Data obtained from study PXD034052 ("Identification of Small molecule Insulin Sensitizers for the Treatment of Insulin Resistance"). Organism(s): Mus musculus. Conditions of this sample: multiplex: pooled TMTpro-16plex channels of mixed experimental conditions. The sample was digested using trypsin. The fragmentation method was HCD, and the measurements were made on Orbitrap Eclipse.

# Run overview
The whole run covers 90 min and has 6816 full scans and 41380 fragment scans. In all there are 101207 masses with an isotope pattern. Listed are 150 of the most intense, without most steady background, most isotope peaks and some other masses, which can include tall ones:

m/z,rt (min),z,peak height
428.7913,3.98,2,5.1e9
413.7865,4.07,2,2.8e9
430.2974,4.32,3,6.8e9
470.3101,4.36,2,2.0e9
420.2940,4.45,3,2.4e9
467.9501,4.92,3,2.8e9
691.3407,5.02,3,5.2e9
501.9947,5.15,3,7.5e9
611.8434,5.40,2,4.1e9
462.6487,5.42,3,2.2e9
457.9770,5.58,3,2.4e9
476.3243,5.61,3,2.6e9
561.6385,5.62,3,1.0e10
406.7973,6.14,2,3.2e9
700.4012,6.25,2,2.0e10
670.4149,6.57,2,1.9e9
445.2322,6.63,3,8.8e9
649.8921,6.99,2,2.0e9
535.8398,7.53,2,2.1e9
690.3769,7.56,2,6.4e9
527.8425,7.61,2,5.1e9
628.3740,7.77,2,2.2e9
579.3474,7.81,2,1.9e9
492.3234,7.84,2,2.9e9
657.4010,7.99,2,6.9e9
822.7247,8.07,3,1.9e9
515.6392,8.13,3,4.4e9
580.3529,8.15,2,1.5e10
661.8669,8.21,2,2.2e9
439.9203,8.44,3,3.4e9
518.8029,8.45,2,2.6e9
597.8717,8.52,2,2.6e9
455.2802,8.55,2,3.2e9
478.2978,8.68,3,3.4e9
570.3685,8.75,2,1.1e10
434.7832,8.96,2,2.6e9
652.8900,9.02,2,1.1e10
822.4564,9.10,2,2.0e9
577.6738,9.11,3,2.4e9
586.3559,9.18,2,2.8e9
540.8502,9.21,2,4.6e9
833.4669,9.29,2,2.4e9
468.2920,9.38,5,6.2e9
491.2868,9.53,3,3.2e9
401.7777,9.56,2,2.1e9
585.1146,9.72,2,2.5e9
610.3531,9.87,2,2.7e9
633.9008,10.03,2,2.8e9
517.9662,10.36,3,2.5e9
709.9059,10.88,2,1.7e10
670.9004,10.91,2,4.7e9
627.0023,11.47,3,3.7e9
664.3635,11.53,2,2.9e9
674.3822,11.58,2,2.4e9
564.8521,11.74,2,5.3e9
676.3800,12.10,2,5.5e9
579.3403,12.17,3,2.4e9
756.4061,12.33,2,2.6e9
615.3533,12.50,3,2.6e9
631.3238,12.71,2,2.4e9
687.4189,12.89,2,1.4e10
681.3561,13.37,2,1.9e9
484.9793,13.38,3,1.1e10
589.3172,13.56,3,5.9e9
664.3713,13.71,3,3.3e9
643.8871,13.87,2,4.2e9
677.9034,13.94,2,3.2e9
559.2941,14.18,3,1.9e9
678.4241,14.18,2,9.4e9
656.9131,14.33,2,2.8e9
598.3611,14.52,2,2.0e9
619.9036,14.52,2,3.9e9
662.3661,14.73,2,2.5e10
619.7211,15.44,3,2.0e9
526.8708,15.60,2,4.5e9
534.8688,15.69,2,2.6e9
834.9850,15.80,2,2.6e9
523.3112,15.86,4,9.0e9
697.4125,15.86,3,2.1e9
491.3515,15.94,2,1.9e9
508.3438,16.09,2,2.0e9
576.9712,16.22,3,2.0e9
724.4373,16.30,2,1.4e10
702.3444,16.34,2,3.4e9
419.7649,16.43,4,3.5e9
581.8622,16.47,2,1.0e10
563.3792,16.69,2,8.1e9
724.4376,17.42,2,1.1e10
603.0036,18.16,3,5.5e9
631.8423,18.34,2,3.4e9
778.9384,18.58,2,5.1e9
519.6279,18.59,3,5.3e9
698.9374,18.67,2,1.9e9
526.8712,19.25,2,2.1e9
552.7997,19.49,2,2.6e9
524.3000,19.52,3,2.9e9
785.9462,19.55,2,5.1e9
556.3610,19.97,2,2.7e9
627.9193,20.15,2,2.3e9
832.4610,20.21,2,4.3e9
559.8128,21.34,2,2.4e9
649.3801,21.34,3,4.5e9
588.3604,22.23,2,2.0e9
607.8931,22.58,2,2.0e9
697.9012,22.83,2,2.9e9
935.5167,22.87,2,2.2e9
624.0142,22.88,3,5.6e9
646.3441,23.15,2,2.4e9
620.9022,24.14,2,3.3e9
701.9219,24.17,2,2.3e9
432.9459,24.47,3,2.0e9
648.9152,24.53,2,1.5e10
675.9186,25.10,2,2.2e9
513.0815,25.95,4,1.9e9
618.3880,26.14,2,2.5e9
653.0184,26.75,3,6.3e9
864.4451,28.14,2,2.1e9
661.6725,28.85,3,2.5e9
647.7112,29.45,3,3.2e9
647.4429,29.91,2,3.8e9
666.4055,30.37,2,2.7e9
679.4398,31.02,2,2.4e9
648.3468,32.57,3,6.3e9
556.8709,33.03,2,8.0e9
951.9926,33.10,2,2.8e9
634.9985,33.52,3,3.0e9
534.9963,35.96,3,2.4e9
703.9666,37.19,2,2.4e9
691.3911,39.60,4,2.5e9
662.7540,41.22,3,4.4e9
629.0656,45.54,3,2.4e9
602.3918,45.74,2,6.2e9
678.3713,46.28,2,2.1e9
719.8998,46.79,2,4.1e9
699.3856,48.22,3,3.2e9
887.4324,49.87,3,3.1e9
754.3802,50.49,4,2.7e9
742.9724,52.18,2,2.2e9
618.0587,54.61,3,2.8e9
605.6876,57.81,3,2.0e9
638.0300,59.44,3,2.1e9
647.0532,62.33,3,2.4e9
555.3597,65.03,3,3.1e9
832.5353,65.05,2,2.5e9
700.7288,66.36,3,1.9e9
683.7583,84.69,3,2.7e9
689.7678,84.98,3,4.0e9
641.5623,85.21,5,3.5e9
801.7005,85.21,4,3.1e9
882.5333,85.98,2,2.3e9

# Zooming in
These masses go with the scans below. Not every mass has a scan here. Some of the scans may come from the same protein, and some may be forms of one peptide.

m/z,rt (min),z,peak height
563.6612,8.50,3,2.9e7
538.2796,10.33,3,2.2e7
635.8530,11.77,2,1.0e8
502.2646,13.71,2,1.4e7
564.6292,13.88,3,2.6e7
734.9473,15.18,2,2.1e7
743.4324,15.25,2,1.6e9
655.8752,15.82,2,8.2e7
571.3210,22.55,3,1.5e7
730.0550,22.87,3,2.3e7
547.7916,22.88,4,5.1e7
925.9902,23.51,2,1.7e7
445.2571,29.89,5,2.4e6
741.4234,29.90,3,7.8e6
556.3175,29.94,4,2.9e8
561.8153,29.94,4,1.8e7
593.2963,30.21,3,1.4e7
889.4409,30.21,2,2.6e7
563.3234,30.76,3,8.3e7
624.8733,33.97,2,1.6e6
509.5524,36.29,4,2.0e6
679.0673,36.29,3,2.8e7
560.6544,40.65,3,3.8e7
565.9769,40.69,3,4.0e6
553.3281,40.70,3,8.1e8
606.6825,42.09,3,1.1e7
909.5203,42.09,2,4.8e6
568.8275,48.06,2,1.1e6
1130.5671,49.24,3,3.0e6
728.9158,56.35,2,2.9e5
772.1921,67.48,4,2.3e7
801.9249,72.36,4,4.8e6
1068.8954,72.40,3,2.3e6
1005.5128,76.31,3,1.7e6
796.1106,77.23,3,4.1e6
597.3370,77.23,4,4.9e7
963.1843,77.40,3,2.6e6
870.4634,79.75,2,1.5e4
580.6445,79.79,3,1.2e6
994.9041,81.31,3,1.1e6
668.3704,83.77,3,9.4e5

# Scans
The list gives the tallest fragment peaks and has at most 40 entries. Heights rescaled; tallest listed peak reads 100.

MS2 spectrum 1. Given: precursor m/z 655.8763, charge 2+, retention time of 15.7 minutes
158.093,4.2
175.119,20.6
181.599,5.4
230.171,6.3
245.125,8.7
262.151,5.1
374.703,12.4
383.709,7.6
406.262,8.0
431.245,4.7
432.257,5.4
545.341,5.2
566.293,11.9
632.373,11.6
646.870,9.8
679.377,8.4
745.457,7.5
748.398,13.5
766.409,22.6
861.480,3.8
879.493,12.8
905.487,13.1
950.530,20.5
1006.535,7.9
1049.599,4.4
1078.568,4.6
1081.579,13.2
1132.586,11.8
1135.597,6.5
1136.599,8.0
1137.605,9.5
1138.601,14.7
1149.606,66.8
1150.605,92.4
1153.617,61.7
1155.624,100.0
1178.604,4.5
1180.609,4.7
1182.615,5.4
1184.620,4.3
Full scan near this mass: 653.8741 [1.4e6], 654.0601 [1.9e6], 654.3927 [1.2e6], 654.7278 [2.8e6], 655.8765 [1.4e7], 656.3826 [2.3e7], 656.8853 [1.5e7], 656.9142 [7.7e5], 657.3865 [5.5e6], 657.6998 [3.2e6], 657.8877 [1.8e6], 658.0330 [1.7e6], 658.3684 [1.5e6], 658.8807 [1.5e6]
Peptide call: [TMTpro]-TC[Carbamidomethyl]ISLAVSR
Assignment confidence: near certain
Assignments:
  158.093 y1-NH3
  175.119 y1
  245.125 y2-NH3
  262.151 y2
  406.262 b1
  432.257 y4
  545.341 y5
  566.293 b2
  632.373 y6
  646.870 precursor-H2O^2
  679.377 b3
  745.457 y7
  748.398 b4-H2O
  766.409 b4
  861.480 b5-H2O
  879.493 b5
  905.487 y8
  950.530 b6
  1049.599 b7

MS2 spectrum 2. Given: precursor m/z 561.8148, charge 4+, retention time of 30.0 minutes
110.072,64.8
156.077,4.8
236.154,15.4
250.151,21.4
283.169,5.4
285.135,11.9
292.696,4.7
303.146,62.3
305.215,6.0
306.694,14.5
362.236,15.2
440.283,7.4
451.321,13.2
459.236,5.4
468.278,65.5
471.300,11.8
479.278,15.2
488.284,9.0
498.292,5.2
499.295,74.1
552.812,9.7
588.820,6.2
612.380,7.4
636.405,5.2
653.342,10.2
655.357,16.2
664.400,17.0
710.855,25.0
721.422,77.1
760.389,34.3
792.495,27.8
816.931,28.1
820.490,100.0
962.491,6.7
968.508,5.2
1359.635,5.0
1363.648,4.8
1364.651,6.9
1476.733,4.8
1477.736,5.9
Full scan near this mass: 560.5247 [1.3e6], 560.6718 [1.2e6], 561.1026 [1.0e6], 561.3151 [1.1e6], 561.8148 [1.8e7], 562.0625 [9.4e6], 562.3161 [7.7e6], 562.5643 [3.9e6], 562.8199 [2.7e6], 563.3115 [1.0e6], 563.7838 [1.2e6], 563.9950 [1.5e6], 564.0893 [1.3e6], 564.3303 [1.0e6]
Peptide call: [TMTpro]-GHILVDEFQNTNVK[TMTpro] + a sodium ion in place of a proton (+21.982 Da) (site open)
Assignment confidence: very likely
Assignments:
  110.072 H immonium
  250.151 b2^2
  305.215 cleaved tag
  306.694 b3^2
  362.236 b1
  451.321 y1
  471.300 a2
  499.295 b2
  612.380 b3
  653.342 y8^2
  710.855 y9^2
  760.389 y10^2
  816.931 y11^2

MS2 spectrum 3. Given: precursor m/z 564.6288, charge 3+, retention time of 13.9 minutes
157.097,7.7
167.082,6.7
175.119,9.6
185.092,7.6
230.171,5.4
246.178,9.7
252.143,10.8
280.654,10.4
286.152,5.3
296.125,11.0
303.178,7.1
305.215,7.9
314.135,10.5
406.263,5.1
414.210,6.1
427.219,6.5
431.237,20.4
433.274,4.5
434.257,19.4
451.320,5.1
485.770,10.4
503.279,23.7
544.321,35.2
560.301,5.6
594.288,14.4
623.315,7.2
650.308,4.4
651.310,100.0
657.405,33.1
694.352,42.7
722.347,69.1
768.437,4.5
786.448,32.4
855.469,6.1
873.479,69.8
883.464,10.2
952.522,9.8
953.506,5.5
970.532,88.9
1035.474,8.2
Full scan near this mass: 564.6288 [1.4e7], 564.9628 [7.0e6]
Peptide call: [TMTpro]-EC[Carbamidomethyl]GAPSELLQQR
Assignment confidence: near certain
Assignments:
  157.097 int. PS-CO
  167.082 int. PS-H2O
  175.119 y1
  185.092 int. PS
  286.152 y2-NH3
  296.125 int. PSE-H2O
  303.178 y2
  305.215 cleaved tag
  314.135 int. PSE
  406.263 a1
  414.210 y3-NH3
  427.219 int. PSEL
  431.237 y3
  434.257 b1
  485.770 y8^2
  544.321 y4
  594.288 b2
  623.315 a3
  651.310 b3
  657.405 y5
  694.352 a4
  722.347 b4
  768.437 y6-H2O
  786.448 y6
  855.469 y7-H2O
  873.479 y7
  952.522 y8-H2O
  953.506 y8-NH3
  970.532 y8
  1035.474 b7

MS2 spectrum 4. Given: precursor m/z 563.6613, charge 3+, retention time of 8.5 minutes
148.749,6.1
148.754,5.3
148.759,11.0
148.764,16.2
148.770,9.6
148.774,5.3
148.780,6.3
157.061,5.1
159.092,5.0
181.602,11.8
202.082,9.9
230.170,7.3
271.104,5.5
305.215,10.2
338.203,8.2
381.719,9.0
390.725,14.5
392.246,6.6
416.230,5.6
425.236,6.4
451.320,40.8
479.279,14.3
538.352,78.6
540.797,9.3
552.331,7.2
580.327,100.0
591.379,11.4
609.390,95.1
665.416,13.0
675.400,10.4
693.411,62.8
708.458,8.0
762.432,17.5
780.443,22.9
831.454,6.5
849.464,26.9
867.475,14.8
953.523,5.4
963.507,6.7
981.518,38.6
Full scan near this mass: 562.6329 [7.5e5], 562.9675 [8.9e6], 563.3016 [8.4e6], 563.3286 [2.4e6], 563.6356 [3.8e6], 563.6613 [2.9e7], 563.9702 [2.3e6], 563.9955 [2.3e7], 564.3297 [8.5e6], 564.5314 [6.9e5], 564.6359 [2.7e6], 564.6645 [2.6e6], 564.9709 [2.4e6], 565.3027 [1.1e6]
Peptide call: [TMTpro]-SSTISSNVASK[TMTpro]
Assignment confidence: near certain
Assignments:
  202.082 int. SN
  305.215 cleaved tag
  392.246 b1
  451.320 y1
  479.279 b2
  538.352 y2
  552.331 a3
  580.327 b3
  591.379 y3-H2O
  609.390 y3
  665.416 a4
  675.400 b4-H2O
  693.411 b4
  708.458 y4
  762.432 b5-H2O
  780.443 b5
  849.464 b6-H2O
  867.475 b6
  953.523 a7
  963.507 b7-H2O
  981.518 b7

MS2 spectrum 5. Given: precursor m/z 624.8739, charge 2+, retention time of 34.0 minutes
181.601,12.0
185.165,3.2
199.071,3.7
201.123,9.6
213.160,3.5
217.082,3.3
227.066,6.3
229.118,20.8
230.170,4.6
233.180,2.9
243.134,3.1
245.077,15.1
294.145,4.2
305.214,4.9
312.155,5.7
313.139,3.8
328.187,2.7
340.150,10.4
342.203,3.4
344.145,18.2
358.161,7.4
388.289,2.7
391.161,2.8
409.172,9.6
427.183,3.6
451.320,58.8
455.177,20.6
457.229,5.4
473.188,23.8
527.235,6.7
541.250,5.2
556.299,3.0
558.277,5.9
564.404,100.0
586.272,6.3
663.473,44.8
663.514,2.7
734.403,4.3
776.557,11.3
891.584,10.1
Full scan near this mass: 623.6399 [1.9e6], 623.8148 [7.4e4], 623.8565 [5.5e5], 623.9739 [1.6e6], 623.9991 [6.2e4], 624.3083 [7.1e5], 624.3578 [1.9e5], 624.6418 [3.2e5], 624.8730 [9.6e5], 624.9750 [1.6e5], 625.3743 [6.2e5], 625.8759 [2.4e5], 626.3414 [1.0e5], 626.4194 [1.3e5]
Peptide call: EDLDLVLK[TMTpro]
Assignment confidence: near certain
Assignments:
  185.165 int. LV-CO
  201.123 int. DL-CO
  213.160 int. LV
  217.082 a2
  227.066 b2-H2O
  229.118 int. DL
  245.077 b2
  305.214 cleaved tag
  328.187 int. DLV
  340.150 b3-H2O
  342.203 int. LDL
  344.145 int. DLD
  358.161 b3
  451.320 y1
  455.177 b4-H2O
  457.229 int. DLDL
  473.188 b4
  558.277 a5
  564.404 y2
  586.272 b5
  663.473 y3
  776.557 y4
  891.584 y5

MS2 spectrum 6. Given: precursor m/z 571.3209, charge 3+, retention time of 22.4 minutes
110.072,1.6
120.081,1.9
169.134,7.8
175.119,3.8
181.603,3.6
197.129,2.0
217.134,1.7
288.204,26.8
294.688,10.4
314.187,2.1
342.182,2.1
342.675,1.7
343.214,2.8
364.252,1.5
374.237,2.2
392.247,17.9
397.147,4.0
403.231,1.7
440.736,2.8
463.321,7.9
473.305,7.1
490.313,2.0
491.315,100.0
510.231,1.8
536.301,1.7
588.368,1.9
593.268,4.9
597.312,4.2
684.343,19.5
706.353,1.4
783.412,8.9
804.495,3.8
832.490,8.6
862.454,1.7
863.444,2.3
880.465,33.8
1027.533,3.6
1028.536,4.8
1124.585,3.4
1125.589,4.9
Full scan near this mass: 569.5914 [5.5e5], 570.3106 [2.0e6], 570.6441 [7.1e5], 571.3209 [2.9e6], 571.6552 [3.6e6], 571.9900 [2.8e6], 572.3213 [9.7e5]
Peptide call: [TMTpro]-SVPPFPVSGHDIR
Assignment confidence: near certain
Assignments:
  110.072 H immonium
  120.081 F immonium
  169.134 int. VP-CO
  175.119 y1
  197.129 int. VP
  288.204 y2
  342.182 int. PPF
  342.675 y6^2
  364.252 a1
  392.247 b1
  397.147 int. SGHD
  403.231 y3
  440.736 y8^2
  463.321 a2
  473.305 b2-H2O
  491.315 b2
  588.368 b3
  593.268 int. PVSGHD
  597.312 y5
  684.343 y6
  783.412 y7
  804.495 a5
  832.490 b5
  862.454 y8-H2O
  863.444 y8-NH3
  880.465 y8
  1027.533 y9
  1124.585 y10

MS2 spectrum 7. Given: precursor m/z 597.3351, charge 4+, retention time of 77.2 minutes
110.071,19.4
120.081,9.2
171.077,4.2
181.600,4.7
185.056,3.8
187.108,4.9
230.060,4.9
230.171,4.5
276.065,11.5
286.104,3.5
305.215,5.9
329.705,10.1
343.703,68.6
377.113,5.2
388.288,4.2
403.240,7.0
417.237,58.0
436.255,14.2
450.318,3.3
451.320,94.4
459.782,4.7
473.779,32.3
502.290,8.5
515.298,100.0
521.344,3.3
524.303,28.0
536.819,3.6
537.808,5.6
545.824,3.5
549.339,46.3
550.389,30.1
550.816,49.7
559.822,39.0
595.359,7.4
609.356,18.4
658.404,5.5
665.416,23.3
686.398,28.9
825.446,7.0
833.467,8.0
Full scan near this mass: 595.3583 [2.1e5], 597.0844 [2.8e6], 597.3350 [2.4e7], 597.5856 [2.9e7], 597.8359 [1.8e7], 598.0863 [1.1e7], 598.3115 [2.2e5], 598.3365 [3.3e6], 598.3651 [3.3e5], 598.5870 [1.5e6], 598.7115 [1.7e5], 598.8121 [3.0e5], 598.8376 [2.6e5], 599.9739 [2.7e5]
Peptide call: [TMTpro]-MLHFLTAVVGSTC[Carbamidomethyl]DVK[TMTpro]
Assignment confidence: near certain
Assignments:
  110.071 H immonium
  120.081 F immonium
  276.065 int. C[Carbamidomethyl]D
  305.215 cleaved tag
  343.703 b3^2
  377.113 int. TC[Carbamidomethyl]D
  417.237 b4^2
  436.255 b1
  451.320 y1
  473.779 b5^2
  515.298 b6-H2O^2
  521.344 a2
  524.303 b6^2
  549.339 b2
  550.389 y2
  550.816 b7-H2O^2
  559.822 b7^2
  609.356 b8^2
  658.404 a3
  665.416 y3
  686.398 b3
  825.446 y4
  833.467 b4

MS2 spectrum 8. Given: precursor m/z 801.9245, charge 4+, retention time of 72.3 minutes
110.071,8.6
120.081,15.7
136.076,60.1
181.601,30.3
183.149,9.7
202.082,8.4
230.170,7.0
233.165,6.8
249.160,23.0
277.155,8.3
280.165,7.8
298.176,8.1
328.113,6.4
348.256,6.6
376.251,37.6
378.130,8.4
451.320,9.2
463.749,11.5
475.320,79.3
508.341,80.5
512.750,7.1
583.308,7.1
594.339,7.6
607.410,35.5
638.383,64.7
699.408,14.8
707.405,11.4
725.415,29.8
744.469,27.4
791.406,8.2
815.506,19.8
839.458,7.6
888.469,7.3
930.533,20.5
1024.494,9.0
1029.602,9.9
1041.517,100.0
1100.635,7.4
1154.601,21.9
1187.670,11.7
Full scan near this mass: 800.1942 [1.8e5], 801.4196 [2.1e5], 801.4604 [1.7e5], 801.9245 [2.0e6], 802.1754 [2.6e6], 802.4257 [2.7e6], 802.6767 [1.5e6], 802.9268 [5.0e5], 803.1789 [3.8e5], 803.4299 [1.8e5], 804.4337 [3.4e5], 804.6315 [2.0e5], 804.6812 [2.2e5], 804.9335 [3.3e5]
Peptide call: [TMTpro]-AVYSNSDIYLFDDPLSAVDAHVGK[TMTpro]
Assignment confidence: near certain
Assignments:
  110.071 H immonium
  120.081 F immonium
  136.076 Y immonium
  202.082 int. SN
  249.160 int. IY-CO
  277.155 int. IY
  280.165 int. PLS-H2O
  298.176 int. PLS
  328.113 int. DDP
  348.256 a1
  376.251 b1
  378.130 int. FDD
  451.320 y1
  475.320 b2
  508.341 y2
  583.308 int. PLSAVD
  594.339 y9^2
  607.410 y3
  638.383 b3
  699.408 y11^2
  707.405 b4-H2O
  725.415 b4
  744.469 y4
  815.506 y5
  839.458 b5
  930.533 y6
  1024.494 b7-NH3
  1029.602 y7
  1041.517 b7
  1100.635 y8
  1154.601 b8
  1187.670 y9

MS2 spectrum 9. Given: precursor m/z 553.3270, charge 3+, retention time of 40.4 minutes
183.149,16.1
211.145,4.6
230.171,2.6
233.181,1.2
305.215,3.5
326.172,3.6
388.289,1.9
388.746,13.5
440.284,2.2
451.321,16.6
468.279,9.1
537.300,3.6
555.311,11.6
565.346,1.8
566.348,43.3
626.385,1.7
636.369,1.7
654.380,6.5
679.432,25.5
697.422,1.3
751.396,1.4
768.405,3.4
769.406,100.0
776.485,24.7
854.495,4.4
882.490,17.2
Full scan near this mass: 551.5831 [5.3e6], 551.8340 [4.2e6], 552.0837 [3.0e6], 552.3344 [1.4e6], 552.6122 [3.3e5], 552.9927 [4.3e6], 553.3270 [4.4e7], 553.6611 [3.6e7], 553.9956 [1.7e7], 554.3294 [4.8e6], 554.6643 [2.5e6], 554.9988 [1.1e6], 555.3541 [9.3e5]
Peptide call: [TMTpro]-YSVDIPLDK[TMTpro]
Assignment confidence: near certain
Assignments:
  183.149 int. IP-CO
  211.145 int. IP
  305.215 cleaved tag
  326.172 int. DIP
  388.746 y4^2
  440.284 a1
  451.321 y1
  468.279 b1
  537.300 b2-H2O
  555.311 b2
  566.348 y2
  626.385 a3
  636.369 b3-H2O
  654.380 b3
  679.432 y3
  751.396 b4-H2O
  769.406 b4
  776.485 y4
  854.495 a5
  882.490 b5

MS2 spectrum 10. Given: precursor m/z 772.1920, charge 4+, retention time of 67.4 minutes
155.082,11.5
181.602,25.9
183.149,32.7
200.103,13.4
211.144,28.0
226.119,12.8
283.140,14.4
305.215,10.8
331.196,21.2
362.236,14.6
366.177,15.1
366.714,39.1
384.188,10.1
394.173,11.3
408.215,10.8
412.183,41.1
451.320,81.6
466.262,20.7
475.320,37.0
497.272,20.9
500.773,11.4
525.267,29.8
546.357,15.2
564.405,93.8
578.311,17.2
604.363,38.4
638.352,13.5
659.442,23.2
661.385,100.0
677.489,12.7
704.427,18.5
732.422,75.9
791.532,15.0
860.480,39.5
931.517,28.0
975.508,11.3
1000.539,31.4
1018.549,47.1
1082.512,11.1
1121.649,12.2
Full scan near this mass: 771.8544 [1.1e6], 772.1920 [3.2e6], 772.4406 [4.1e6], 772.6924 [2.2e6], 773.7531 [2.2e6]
Peptide call: [TMTpro]-GIEGAQASPLVPGAGEIINTDNIIK[TMTpro]
Assignment confidence: near certain
Assignments:
  155.082 int. PG
  183.149 int. PL-CO
  200.103 int. AQ
  211.144 int. PL
  226.119 int. PGA
  283.140 int. PGAG
  305.215 cleaved tag
  362.236 b1
  384.188 int. QASP
  412.183 int. PGAGE
  451.320 y1
  475.320 b2
  525.267 int. PGAGEI
  564.405 y2
  604.363 b3
  661.385 b4
  677.489 y3
  704.427 a5
  732.422 b5
  791.532 y4
  860.480 b6
  931.517 b7
  1000.539 b8-H2O
  1018.549 b8
  1121.649 y7

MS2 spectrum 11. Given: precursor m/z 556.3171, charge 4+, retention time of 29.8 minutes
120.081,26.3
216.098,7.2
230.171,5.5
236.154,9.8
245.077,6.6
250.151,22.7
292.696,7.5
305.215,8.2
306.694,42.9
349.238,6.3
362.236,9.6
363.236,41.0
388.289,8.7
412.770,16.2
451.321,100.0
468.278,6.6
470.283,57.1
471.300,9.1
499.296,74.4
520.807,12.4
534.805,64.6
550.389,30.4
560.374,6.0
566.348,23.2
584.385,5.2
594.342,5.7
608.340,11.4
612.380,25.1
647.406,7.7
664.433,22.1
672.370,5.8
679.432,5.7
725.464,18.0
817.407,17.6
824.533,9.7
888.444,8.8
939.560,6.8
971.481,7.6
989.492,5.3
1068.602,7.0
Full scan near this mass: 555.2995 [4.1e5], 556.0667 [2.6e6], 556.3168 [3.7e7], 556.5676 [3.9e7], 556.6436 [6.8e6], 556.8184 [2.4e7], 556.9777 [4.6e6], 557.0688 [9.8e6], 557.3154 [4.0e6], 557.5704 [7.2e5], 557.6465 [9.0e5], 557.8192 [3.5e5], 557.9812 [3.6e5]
Compared with scan 2, the neutral mass is about 21.99 Da lighter. Shared peaks include that scan's b1, b2, b2^2, b3, b3^2 and y1.
Peptide call: [TMTpro]-GHILVDEFQNTNVK[TMTpro]
Assignment confidence: near certain
Assignments:
  120.081 F immonium
  216.098 int. NT
  245.077 int. DE
  250.151 b2^2
  305.215 cleaved tag
  306.694 b3^2
  362.236 b1
  363.236 b4^2
  412.770 b5^2
  451.321 y1
  470.283 b6^2
  471.300 a2
  499.296 b2
  534.805 b7^2
  550.389 y2
  584.385 a3
  608.340 b8^2
  612.380 b3
  647.406 y3-NH3
  664.433 y3
  672.370 b9^2
  725.464 b4
  824.533 b5
  939.560 b6
  1068.602 b7

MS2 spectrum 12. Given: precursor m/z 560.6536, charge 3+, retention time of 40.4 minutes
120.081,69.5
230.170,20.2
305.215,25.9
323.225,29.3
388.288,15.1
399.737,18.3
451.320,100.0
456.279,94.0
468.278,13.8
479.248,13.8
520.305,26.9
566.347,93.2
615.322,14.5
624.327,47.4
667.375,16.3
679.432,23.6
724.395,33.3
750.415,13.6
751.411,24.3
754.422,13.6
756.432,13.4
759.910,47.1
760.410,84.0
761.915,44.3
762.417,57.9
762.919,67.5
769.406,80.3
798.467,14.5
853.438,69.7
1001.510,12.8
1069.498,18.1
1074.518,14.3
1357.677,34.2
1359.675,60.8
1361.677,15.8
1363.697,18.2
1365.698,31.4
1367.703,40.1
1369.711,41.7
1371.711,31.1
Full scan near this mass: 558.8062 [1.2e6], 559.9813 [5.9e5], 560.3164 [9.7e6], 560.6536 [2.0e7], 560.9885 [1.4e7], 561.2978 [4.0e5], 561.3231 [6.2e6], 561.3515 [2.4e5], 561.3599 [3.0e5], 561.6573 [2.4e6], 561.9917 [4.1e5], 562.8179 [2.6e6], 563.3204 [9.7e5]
Peptide call: none found

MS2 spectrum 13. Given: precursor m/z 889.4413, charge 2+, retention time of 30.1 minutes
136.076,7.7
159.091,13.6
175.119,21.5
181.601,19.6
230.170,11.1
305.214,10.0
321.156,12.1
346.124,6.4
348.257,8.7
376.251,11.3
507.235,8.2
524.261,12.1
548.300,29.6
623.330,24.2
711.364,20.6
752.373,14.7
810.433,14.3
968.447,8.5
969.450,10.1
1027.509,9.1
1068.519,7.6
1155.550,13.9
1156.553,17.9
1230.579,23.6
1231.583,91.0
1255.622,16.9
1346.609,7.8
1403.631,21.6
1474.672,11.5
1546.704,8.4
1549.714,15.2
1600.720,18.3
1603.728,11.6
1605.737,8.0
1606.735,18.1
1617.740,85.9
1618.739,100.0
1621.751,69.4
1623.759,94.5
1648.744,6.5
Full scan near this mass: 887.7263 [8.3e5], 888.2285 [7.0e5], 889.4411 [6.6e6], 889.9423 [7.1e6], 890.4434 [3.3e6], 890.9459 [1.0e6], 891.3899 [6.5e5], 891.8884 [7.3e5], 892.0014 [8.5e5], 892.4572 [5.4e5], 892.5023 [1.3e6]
Peptide call: [TMTpro]-AGDYVSEEVWYR
Assignment confidence: near certain
Assignments:
  136.076 Y immonium
  159.091 W immonium
  175.119 y1
  305.214 cleaved tag
  321.156 y2-NH3
  346.124 int. SEE
  348.257 a1
  376.251 b1
  507.235 y3-NH3
  524.261 y3
  548.300 b3
  623.330 y4
  711.364 b4
  752.373 y5
  810.433 b5
  968.447 y7
  969.450 y7 iso1
  1155.550 b8
  1156.553 b8 iso1
  1230.579 y9

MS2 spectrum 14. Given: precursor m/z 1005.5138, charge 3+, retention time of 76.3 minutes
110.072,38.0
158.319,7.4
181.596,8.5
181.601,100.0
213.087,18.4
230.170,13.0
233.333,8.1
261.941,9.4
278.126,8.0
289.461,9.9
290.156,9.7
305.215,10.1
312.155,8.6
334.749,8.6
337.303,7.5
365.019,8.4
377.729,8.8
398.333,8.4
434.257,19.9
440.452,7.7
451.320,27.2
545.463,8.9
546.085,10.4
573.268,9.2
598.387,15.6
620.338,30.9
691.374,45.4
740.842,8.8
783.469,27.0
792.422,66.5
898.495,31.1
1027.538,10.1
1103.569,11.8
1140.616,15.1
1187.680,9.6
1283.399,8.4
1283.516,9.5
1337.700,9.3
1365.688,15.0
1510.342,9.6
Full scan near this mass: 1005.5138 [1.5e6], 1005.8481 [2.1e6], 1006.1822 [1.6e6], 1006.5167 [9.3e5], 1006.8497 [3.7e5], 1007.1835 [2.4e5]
Peptide call: [TMTpro]-EWATPNTFNPEHFLENGQFK[TMTpro]
Assignment confidence: very likely
Assignments:
  110.072 H immonium
  305.215 cleaved tag
  434.257 b1
  451.320 y1
  598.387 y2
  620.338 b2
  691.374 b3
  783.469 y4
  792.422 b4
  1365.688 b9

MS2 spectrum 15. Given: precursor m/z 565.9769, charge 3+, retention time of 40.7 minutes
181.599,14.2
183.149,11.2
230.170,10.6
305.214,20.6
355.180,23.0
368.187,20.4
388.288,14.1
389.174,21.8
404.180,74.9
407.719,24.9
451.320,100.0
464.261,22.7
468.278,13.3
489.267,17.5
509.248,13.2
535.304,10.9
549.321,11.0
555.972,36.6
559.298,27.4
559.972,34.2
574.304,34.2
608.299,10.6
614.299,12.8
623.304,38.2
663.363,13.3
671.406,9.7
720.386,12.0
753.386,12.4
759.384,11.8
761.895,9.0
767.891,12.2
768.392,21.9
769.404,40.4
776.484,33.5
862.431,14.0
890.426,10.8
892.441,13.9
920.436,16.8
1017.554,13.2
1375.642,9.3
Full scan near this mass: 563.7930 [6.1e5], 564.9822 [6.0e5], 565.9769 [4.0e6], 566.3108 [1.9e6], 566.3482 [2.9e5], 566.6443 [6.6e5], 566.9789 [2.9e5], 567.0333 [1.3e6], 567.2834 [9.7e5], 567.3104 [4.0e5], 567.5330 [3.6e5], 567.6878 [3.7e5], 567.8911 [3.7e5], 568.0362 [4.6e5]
Peptide call: no peptide assigned

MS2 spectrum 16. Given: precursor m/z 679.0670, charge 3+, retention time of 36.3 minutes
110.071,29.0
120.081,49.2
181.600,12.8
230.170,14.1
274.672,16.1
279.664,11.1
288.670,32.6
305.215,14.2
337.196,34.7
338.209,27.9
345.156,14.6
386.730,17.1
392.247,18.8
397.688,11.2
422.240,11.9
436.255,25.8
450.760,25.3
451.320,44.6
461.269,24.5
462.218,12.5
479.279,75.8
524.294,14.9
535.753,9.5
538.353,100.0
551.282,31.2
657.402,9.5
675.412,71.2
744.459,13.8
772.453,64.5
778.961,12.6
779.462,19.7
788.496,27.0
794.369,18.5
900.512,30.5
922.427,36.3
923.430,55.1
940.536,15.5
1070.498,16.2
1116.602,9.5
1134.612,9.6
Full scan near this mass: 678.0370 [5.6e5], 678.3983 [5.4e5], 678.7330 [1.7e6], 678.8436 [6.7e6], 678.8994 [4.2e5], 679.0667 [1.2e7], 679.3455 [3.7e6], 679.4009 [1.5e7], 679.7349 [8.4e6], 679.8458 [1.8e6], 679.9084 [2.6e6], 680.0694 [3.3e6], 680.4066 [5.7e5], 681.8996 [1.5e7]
Peptide call: [TMTpro]-SSPPVQFSLLHSK[TMTpro]
Assignment confidence: near certain
Assignments:
  110.071 H immonium
  120.081 F immonium
  305.215 cleaved tag
  338.209 y3^2
  392.247 b1
  422.240 int. PPVQ
  451.320 y1
  461.269 b2-H2O
  479.279 b2
  538.353 y2
  657.402 y3-H2O
  675.412 y3
  744.459 a5
  772.453 b5
  778.961 y11^2
  779.462 y11^2 iso1
  788.496 y4
  900.512 b6
  1116.602 b8-H2O
  1134.612 b8

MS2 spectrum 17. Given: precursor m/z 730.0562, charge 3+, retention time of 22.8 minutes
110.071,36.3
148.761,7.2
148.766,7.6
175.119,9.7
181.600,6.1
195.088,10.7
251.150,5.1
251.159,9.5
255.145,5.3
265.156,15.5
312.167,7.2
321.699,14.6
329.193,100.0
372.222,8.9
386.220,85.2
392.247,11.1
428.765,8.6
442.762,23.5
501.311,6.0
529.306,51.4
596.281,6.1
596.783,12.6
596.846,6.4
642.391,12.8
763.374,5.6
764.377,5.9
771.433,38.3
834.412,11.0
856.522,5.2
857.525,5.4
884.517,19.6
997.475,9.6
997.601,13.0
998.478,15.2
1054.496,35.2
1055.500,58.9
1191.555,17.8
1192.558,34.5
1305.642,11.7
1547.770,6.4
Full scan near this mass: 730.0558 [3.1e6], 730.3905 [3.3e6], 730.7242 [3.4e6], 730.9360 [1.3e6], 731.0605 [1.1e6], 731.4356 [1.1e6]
Peptide call: [TMTpro]-SHIEIIHGYATFADGPR
Assignment confidence: near certain
Assignments:
  110.071 H immonium
  175.119 y1
  195.088 int. HG
  251.150 int. HI
  255.145 y2-NH3
  265.156 b2^2
  312.167 y3-NH3
  321.699 b3^2
  329.193 y3
  386.220 b4^2
  392.247 b1
  442.762 b5^2
  501.311 a2
  529.306 b2
  596.281 y11^2
  642.391 b3
  763.374 y7
  771.433 b4
  834.412 y8
  856.522 a5
  857.525 a5 iso1
  884.517 b5
  997.475 y9
  997.601 b6
  1054.496 y10
  1191.555 y11

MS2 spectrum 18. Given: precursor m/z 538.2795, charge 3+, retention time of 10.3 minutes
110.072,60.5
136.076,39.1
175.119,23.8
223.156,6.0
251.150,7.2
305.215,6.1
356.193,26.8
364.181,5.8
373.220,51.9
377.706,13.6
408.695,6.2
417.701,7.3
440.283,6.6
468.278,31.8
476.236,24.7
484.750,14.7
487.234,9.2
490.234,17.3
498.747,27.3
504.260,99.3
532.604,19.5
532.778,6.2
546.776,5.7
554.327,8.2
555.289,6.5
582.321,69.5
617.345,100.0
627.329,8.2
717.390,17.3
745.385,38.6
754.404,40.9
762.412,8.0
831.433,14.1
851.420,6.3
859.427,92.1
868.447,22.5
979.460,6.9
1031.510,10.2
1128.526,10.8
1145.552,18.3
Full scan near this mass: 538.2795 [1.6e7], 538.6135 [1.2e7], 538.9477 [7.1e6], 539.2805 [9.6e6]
Peptide call: [TMTpro]-YNYNHLMPTR
Assignment confidence: near certain
Assignments:
  110.072 H immonium
  136.076 Y immonium
  175.119 y1
  223.156 int. HL-CO
  251.150 int. HL
  305.215 cleaved tag
  356.193 y3-NH3
  373.220 y3
  377.706 y6^2
  440.283 a1
  468.278 b1
  487.234 y4-NH3
  490.234 b5-NH3^2
  498.747 b5^2
  504.260 y4
  532.604 precursor-NH3^3
  546.776 b6-NH3^2
  554.327 a2
  555.289 b6^2
  582.321 b2
  617.345 y5
  717.390 a3
  745.385 b3
  754.404 y6
  831.433 a4
  851.420 y7-NH3
  859.427 b4
  868.447 y7
  979.460 b5-NH3
  1031.510 y8
  1128.526 y9-NH3
  1145.552 y9

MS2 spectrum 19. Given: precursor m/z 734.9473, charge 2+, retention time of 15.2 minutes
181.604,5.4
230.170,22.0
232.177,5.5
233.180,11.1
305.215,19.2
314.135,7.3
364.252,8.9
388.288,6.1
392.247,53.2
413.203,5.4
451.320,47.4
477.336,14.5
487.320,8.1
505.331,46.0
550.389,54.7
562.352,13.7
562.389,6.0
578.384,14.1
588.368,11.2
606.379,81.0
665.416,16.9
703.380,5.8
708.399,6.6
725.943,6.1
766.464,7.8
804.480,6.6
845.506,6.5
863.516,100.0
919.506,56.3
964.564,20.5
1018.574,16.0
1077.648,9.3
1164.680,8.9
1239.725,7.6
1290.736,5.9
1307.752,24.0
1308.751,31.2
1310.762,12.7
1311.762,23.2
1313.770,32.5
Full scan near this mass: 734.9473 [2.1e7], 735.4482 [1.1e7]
Peptide call: [TMTpro]-SLTPTDVK[TMTpro]
Assignment confidence: near certain
Assignments:
  305.215 cleaved tag
  314.135 int. PTD
  364.252 a1
  392.247 b1
  413.203 int. PTDV
  451.320 y1
  477.336 a2
  487.320 b2-H2O
  505.331 b2
  550.389 y2
  578.384 a3
  588.368 b3-H2O
  606.379 b3
  665.416 y3
  725.943 precursor-H2O^2
  766.464 y4
  804.480 b5
  845.506 y5-H2O
  863.516 y5
  919.506 b6
  964.564 y6
  1018.574 b7
  1077.648 y7

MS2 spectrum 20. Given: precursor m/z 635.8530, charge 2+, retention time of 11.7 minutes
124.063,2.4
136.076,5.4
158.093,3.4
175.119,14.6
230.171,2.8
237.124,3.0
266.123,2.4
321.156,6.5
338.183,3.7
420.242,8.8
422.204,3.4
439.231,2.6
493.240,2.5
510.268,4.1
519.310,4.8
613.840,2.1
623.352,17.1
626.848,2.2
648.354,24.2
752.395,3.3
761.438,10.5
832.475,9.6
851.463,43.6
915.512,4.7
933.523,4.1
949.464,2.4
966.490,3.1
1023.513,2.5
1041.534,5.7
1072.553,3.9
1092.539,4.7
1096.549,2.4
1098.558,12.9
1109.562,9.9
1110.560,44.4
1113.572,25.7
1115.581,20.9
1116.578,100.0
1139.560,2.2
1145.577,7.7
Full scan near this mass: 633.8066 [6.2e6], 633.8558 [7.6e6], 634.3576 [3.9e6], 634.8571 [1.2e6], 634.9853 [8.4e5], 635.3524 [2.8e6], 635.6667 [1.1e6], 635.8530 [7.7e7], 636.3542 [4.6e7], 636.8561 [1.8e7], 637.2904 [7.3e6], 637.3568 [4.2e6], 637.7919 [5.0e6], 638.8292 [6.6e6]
Peptide call: [TMTpro]-DVEIATYR
Assignment confidence: near certain
Assignments:
  136.076 Y immonium
  158.093 y1-NH3
  175.119 y1
  321.156 y2-NH3
  338.183 y2
  420.242 b1
  422.204 y3-NH3
  439.231 y3
  493.240 y4-NH3
  510.268 y4
  519.310 b2
  623.352 y5
  626.848 precursor-H2O^2
  648.354 b3
  752.395 y6
  761.438 b4
  832.475 b5
  851.463 y7
  915.512 b6-H2O
  933.523 b6

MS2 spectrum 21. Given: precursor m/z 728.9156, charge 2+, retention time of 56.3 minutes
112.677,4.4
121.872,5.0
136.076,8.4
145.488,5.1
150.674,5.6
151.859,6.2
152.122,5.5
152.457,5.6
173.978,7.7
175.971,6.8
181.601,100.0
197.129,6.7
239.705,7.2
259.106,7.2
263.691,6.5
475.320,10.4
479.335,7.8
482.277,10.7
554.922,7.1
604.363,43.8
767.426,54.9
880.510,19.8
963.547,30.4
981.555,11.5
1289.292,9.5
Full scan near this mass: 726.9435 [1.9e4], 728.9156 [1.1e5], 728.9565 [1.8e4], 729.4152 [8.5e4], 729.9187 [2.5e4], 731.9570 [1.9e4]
Peptide call: [TMTpro]-AVEYLTLSSVA
Assignment confidence: near certain
Assignments:
  136.076 Y immonium
  475.320 b2
  604.363 b3
  767.426 b4
  880.510 b5
  963.547 b6-H2O
  981.555 b6

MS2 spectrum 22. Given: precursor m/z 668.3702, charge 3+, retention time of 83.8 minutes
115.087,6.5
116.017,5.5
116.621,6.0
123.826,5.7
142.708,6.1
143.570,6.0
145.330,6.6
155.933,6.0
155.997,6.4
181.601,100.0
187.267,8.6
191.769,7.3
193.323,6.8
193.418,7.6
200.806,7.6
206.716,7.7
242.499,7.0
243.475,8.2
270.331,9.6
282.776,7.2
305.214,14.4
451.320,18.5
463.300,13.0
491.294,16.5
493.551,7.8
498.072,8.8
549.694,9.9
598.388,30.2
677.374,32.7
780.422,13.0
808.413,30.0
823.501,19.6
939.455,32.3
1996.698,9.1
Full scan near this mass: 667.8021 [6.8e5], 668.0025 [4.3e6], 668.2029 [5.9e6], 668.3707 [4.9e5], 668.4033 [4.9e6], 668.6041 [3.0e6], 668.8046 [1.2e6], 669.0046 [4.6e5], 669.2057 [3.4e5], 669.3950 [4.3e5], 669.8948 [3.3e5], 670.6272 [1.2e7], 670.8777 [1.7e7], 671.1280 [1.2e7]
Peptide call: [TMTpro]-WWMMLQPQFK[TMTpro]
Assignment confidence: near certain
Assignments:
  305.214 cleaved tag
  451.320 y1
  463.300 a1
  491.294 b1
  598.388 y2
  677.374 b2
  780.422 a3
  808.413 b3
  823.501 y4
  939.455 b4

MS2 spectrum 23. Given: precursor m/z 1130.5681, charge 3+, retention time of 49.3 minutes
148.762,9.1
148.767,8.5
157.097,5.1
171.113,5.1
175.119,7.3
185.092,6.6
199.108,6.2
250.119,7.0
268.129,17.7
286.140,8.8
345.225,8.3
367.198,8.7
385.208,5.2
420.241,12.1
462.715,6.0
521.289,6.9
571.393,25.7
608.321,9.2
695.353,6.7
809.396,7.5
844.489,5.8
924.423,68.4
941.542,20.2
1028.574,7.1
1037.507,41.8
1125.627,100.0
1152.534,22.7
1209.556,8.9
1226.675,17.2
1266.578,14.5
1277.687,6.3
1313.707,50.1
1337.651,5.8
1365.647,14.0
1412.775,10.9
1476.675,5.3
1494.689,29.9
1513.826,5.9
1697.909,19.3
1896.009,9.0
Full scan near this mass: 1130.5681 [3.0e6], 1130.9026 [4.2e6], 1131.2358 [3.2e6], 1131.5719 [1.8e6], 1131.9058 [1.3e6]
Peptide call: [TMTpro]-DTSSNDIN[Deamidated]GGVEPTPSTVSTPSPSADLLGLR
Assignment confidence: near certain
Assignments:
  157.097 int. GV
  171.113 int. LG
  175.119 y1
  185.092 int. PS
  199.108 int. PT
  286.140 int. IN[Deamidated]G
  345.225 y3
  385.208 int. PSTV
  420.241 b1
  521.289 b2
  571.393 y5
  608.321 b3
  695.353 b4
  809.396 b5
  844.489 y8
  924.423 b6
  941.542 y9
  1028.574 y10
  1037.507 b7
  1125.627 y11
  1152.534 b8
  1209.556 b9
  1226.675 y12
  1266.578 b10
  1313.707 y13
  1337.651 a11
  1365.647 b11
  1412.775 y14
  1476.675 b12-H2O
  1494.689 b12
  1513.826 y15
  1697.909 y17
  1896.009 y19

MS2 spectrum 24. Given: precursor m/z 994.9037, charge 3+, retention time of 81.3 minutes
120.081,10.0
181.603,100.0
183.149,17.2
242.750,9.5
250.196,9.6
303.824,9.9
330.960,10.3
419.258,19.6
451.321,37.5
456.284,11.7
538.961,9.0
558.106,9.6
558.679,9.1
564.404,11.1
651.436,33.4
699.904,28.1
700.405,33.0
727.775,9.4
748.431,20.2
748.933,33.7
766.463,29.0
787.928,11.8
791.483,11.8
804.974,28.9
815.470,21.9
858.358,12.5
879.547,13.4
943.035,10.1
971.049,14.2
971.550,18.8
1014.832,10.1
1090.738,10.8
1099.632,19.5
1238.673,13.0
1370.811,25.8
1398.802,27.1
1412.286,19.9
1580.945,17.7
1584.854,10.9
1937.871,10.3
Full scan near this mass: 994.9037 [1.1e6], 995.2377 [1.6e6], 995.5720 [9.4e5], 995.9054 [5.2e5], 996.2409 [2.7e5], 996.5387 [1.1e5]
Peptide call: [TMTpro]-NVGTRPINLEPIFQGYIDSLK[TMTpro]
Assignment confidence: near certain
Assignments:
  120.081 F immonium
  419.258 b1
  451.321 y1
  564.404 y2
  651.436 y3
  699.904 b10^2
  700.405 b10^2 iso1
  748.431 b11^2
  748.933 b11^2 iso1
  766.463 y4
  804.974 b12^2
  815.470 b5-NH3
  879.547 y5
  971.049 b15^2
  971.550 b15^2 iso1
  1099.632 y7
  1370.811 a10
  1398.802 b10

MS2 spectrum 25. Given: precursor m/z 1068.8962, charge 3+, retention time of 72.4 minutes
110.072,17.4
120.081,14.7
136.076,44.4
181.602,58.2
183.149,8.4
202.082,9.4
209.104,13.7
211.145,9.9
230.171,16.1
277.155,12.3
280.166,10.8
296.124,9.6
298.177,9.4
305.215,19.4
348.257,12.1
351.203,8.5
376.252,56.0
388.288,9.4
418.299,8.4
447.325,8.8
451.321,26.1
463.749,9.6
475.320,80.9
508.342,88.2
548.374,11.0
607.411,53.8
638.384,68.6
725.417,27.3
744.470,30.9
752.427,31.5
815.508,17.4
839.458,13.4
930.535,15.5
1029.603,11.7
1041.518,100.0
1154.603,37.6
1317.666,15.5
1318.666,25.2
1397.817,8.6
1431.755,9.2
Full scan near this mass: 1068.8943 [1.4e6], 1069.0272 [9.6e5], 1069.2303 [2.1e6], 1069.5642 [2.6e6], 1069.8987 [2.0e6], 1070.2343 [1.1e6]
Same neutral mass as scan 8, in a different charge state and at about the same time. Recurring here: scan 8's b8, y1, y2, y3, y4, y5, y6 and y7.
Peptide call: [TMTpro]-AVYSNSDIYLFDDPLSAVDAHVGK[TMTpro]
Assignment confidence: near certain
Assignments:
  110.072 H immonium
  120.081 F immonium
  136.076 Y immonium
  183.149 int. PL-CO
  202.082 int. SN
  209.104 int. AH
  211.145 int. PL
  277.155 int. IY
  280.166 int. PLS-H2O
  298.177 int. PLS
  305.215 cleaved tag
  348.257 a1
  376.252 b1
  447.325 a2
  451.321 y1
  475.320 b2
  508.342 y2
  607.411 y3
  638.384 b3
  725.417 b4
  744.470 y4
  815.508 y5
  839.458 b5
  930.535 y6
  1029.603 y7
  1041.518 b7
  1154.603 b8
  1317.666 b9
  1397.817 y11

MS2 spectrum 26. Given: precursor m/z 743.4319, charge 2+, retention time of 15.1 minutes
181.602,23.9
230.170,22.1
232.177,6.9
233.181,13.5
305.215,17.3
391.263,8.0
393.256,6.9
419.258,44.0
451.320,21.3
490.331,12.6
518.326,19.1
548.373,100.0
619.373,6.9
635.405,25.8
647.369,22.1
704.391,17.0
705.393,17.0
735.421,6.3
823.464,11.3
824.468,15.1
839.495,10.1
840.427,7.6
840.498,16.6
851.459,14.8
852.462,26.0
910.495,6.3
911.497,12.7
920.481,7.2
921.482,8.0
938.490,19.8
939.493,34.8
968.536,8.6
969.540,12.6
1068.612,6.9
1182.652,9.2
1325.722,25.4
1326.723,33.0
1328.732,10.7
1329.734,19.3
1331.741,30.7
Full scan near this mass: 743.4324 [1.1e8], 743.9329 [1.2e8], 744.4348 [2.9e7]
Peptide call: [TMTpro]-NVEGFSPK[TMTpro]
Assignment confidence: near certain
Assignments:
  305.215 cleaved tag
  391.263 a1
  419.258 b1
  451.320 y1
  490.331 a2
  518.326 b2
  548.373 y2
  619.373 a3
  635.405 y3
  647.369 b3
  704.391 b4
  823.464 a5
  839.495 y5
  851.459 b5
  910.495 a6
  920.481 b6-H2O
  921.482 b6-H2O iso1
  938.490 b6
  968.536 y6

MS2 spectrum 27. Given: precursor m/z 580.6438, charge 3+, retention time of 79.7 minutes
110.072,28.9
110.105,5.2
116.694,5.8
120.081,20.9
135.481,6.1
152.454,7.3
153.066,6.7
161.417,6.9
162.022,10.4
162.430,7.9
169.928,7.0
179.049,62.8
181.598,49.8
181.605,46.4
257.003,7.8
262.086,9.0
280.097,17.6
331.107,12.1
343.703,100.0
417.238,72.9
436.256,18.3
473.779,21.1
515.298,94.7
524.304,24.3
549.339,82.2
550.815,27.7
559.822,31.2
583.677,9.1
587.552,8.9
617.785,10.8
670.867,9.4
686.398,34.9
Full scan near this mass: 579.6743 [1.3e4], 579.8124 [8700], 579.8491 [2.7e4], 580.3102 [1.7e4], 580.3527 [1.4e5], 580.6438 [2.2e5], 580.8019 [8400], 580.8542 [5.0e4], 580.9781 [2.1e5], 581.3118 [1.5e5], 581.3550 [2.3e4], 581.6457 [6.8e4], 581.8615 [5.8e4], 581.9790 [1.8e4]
Relative to scan 7, this peptide measures about 646.40 Da lighter. The peaks in common include that scan's b1, b2, b3, b3^2, b4^2, b5^2, b6^2 and b7^2. Moved by the same mass: that scan's y4 to 179.049 (y1 here).
Peptide call: [TMTpro]-MLHFLTAVVGSTC[Carbamidomethyl]
Assignment confidence: near certain
Assignments:
  110.072 H immonium
  120.081 F immonium
  179.049 y1
  262.086 y2-H2O
  280.097 y2
  343.703 b3^2
  417.238 b4^2
  436.256 b1
  473.779 b5^2
  515.298 b6-H2O^2
  524.304 b6^2
  549.339 b2
  550.815 b7-H2O^2
  559.822 b7^2
  686.398 b3

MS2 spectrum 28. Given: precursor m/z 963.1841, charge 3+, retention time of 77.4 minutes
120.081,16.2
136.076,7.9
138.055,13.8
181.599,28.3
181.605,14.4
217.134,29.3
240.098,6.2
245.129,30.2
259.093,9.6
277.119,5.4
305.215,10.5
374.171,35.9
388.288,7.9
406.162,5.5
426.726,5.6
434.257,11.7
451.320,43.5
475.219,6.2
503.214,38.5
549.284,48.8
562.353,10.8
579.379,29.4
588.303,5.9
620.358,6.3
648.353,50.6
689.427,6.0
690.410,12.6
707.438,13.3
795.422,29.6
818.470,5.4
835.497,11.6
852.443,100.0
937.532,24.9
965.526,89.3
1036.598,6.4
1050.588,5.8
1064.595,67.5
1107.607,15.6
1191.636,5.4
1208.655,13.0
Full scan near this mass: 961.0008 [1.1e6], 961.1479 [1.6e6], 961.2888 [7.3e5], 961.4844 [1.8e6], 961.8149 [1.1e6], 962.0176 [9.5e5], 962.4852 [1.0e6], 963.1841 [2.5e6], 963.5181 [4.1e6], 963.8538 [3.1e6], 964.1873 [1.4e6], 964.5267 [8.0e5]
Peptide call: [TMTpro]-EDVFGLVPFEEITGSQQQQK[TMTpro]
Assignment confidence: near certain
Assignments:
  120.081 F immonium
  217.134 int. PF-CO
  245.129 int. PF
  259.093 int. EE
  277.119 int. FE
  305.215 cleaved tag
  374.171 int. PFE
  406.162 int. FEE
  434.257 b1
  451.320 y1
  503.214 int. PFEE
  549.284 b2
  562.353 y2-NH3
  579.379 y2
  620.358 a3
  648.353 b3
  689.427 y3-H2O
  690.410 y3-NH3
  707.438 y3
  795.422 b4
  818.470 y4-NH3
  835.497 y4
  852.443 b5
  937.532 a6
  965.526 b6
  1036.598 a7
  1050.588 y6
  1064.595 b7
  1107.607 y7
  1191.636 y8-NH3
  1208.655 y8

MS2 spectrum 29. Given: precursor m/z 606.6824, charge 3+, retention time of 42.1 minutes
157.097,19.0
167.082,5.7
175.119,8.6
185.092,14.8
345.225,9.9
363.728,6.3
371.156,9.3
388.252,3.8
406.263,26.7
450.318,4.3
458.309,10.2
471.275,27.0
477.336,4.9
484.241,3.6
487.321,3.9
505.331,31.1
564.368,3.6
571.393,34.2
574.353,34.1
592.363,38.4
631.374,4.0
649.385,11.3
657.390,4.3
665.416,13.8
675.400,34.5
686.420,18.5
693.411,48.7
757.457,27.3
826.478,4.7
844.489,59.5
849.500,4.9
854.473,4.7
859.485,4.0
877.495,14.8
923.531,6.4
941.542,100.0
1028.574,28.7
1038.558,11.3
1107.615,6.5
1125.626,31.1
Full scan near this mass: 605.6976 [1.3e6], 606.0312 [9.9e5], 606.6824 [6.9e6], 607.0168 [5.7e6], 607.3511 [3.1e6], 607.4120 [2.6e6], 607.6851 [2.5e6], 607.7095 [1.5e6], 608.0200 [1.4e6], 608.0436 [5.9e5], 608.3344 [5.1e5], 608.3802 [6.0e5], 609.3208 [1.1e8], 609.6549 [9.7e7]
Relative to scan 23, this peptide measures about 1571.66 Da lighter. Recurring here: that scan's y1, y3, y5, y8, y9, y10 and y11.
Peptide call: [TMTpro]-TVSTPSPSADLLGLR
Assignment confidence: near certain
Assignments:
  157.097 int. PS-CO
  167.082 int. PS-H2O
  175.119 y1
  185.092 int. PS
  345.225 y3
  371.156 int. PSAD
  406.263 b1
  458.309 y4
  471.275 y9^2
  477.336 a2
  484.241 int. PSADL
  487.321 b2-H2O
  505.331 b2
  564.368 a3
  571.393 y5
  574.353 b3-H2O
  592.363 b3
  665.416 a4
  675.400 b4-H2O
  686.420 y6
  693.411 b4
  757.457 y7
  826.478 y8-H2O
  844.489 y8
  849.500 a6
  859.485 b6-H2O
  877.495 b6
  923.531 y9-H2O
  941.542 y9
  1028.574 y10
  1107.615 y11-H2O
  1125.626 y11

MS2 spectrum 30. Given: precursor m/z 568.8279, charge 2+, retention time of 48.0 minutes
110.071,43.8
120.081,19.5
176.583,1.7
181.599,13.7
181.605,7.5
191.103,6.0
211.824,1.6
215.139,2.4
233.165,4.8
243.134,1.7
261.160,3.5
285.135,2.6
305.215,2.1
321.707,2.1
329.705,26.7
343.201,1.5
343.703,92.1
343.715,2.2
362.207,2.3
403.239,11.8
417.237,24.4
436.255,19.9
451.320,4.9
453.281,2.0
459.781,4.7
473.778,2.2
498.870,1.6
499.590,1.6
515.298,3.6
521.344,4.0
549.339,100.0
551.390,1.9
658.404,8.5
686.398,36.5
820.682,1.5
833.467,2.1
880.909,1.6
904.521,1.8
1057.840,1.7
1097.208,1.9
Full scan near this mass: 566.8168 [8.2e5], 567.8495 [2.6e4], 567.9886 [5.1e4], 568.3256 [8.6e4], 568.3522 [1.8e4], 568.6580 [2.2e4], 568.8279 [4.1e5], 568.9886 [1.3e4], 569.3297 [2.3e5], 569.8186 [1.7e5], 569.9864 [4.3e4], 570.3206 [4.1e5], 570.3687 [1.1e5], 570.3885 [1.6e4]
Compared with scan 27, this peptide measures about 603.27 Da lighter. The peaks in common include scan 27's b1, b2, b3, b4^2 and b5^2.
Peptide call: [TMTpro]-MLHFLTA
Assignment confidence: very likely
Assignments:
  110.071 H immonium
  120.081 F immonium
  191.103 y2
  215.139 int. LT
  233.165 int. FL-CO
  261.160 int. FL
  285.135 int. HF
  305.215 cleaved tag
  362.207 int. FLT
  417.237 b4^2
  436.255 b1
  473.778 b5^2
  515.298 b6-H2O^2
  521.344 a2
  549.339 b2
  658.404 a3
  686.398 b3
  833.467 b4

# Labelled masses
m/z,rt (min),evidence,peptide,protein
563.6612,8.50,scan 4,[TMTpro]-SSTISSNVASK[TMTpro],"KRT2 of Homo sapiens (or a close relative), a contaminant"
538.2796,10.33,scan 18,[TMTpro]-YNYNHLMPTR,Rpl27
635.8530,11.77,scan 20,[TMTpro]-DVEIATYR,"KRT2 of Homo sapiens (or a close relative), a contaminant"
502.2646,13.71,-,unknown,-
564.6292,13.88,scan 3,[TMTpro]-EC[Carbamidomethyl]GAPSELLQQR,Abcc1
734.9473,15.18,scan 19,[TMTpro]-SLTPTDVK[TMTpro],Atxn2l
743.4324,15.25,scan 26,[TMTpro]-NVEGFSPK[TMTpro],Trnt1
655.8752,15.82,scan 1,[TMTpro]-TC[Carbamidomethyl]ISLAVSR,Ap2a1
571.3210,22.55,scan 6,[TMTpro]-SVPPFPVSGHDIR,Trnt1
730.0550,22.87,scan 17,[TMTpro]-SHIEIIHGYATFADGPR,Gsr
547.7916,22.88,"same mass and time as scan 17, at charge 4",[TMTpro]-SHIEIIHGYATFADGPR,Gsr
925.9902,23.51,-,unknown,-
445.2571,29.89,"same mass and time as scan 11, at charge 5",[TMTpro]-GHILVDEFQNTNVK[TMTpro],Gsr
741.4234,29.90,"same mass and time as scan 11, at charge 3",[TMTpro]-GHILVDEFQNTNVK[TMTpro],Gsr
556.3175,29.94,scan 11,[TMTpro]-GHILVDEFQNTNVK[TMTpro],Gsr
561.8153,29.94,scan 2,[TMTpro]-GHILVDEFQNTNVK[TMTpro] with a sodium ion in place of a proton (+21.982 Da) (unlocalised),Gsr
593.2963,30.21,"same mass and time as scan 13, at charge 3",[TMTpro]-AGDYVSEEVWYR,Ap2a1 (or a close relative)
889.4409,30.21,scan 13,[TMTpro]-AGDYVSEEVWYR,Ap2a1 (or a close relative)
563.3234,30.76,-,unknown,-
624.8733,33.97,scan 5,EDLDLVLK[TMTpro],Abcc1
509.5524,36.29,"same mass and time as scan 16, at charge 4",[TMTpro]-SSPPVQFSLLHSK[TMTpro],Ap2a1
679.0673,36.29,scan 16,[TMTpro]-SSPPVQFSLLHSK[TMTpro],Ap2a1
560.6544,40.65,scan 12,unknown,-
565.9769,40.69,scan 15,unknown,-
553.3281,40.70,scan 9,[TMTpro]-YSVDIPLDK[TMTpro],Rpl27
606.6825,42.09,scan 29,[TMTpro]-TVSTPSPSADLLGLR,Ap2a1
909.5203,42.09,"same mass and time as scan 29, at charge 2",[TMTpro]-TVSTPSPSADLLGLR,Ap2a1
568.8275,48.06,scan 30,[TMTpro]-MLHFLTA,Atxn2l
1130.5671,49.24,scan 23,[TMTpro]-DTSSNDIN[Deamidated]GGVEPTPSTVSTPSPSADLLGLR,Ap2a1
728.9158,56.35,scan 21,[TMTpro]-AVEYLTLSSVA,Ap2a1
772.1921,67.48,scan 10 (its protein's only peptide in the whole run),[TMTpro]-GIEGAQASPLVPGAGEIINTDNIIK[TMTpro],Abcd3 (rests on one peptide)
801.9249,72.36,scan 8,[TMTpro]-AVYSNSDIYLFDDPLSAVDAHVGK[TMTpro],Abcc1
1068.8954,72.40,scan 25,[TMTpro]-AVYSNSDIYLFDDPLSAVDAHVGK[TMTpro],Abcc1
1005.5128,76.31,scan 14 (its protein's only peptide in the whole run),[TMTpro]-EWATPNTFNPEHFLENGQFK[TMTpro],Cyp2j12 (rests on one peptide)
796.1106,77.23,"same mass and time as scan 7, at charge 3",[TMTpro]-MLHFLTAVVGSTC[Carbamidomethyl]DVK[TMTpro],Atxn2l
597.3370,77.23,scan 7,[TMTpro]-MLHFLTAVVGSTC[Carbamidomethyl]DVK[TMTpro],Atxn2l
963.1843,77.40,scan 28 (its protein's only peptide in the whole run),[TMTpro]-EDVFGLVPFEEITGSQQQQK[TMTpro],Bmp2k (rests on one peptide)
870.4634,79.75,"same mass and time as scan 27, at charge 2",[TMTpro]-MLHFLTAVVGSTC[Carbamidomethyl],Atxn2l
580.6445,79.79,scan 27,[TMTpro]-MLHFLTAVVGSTC[Carbamidomethyl],Atxn2l
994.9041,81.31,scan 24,[TMTpro]-NVGTRPINLEPIFQGYIDSLK[TMTpro],"KRT2 of Homo sapiens (or a close relative), a contaminant"
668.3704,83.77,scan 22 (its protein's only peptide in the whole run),[TMTpro]-WWMMLQPQFK[TMTpro],St3gal2 (rests on one peptide)

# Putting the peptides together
- Scans 1, 13, 16, 21, 23 and 29: 6 peptides of AP-2 complex subunit alpha-1 (Ap2a1, P17426). These scans cover residues 224-232, 453-464, 517-529, 580-590 and 634-664 of its 977 residues. 1 of the peptides could also come from a close relative.
- Scans 2, 11 and 17: 2 peptides of Glutathione reductase, mitochondrial (Gsr, P47791). These scans cover residues 143-159 and 333-346 of its 500 residues.
- Scans 3, 5, 8 and 25: 3 peptides of Multidrug resistance-associated protein 1 (Abcc1, O35379). These scans cover residues 781-804, 1301-1308 and 1504-1515 of its 1528 residues.
- Scans 4, 20 and 24: 3 peptides of Keratin, type II cytoskeletal 2 epidermal (KRT2, P35908, Homo sapiens), a common contaminant. These scans cover residues 217-237, 474-481 and 505-515 of its 639 residues. 1 of the peptides could also come from a close relative.
- Scans 6 and 26: 2 peptides of CCA tRNA nucleotidyltransferase 1, mitochondrial (Trnt1, Q8K1J6). These scans cover residues 284-291 and 382-394 of its 434 residues.
- Scans 7, 19, 27 and 30: 4 peptides of Ataxin-2-like protein (Atxn2l, Q7TQH0). These scans cover residues 121-136 and 503-510 of its 1049 residues.
- Scans 9 and 18: 2 peptides of Large ribosomal subunit protein eL27 (Rpl27, P61358). These scans cover residues 75-93 of its 136 residues.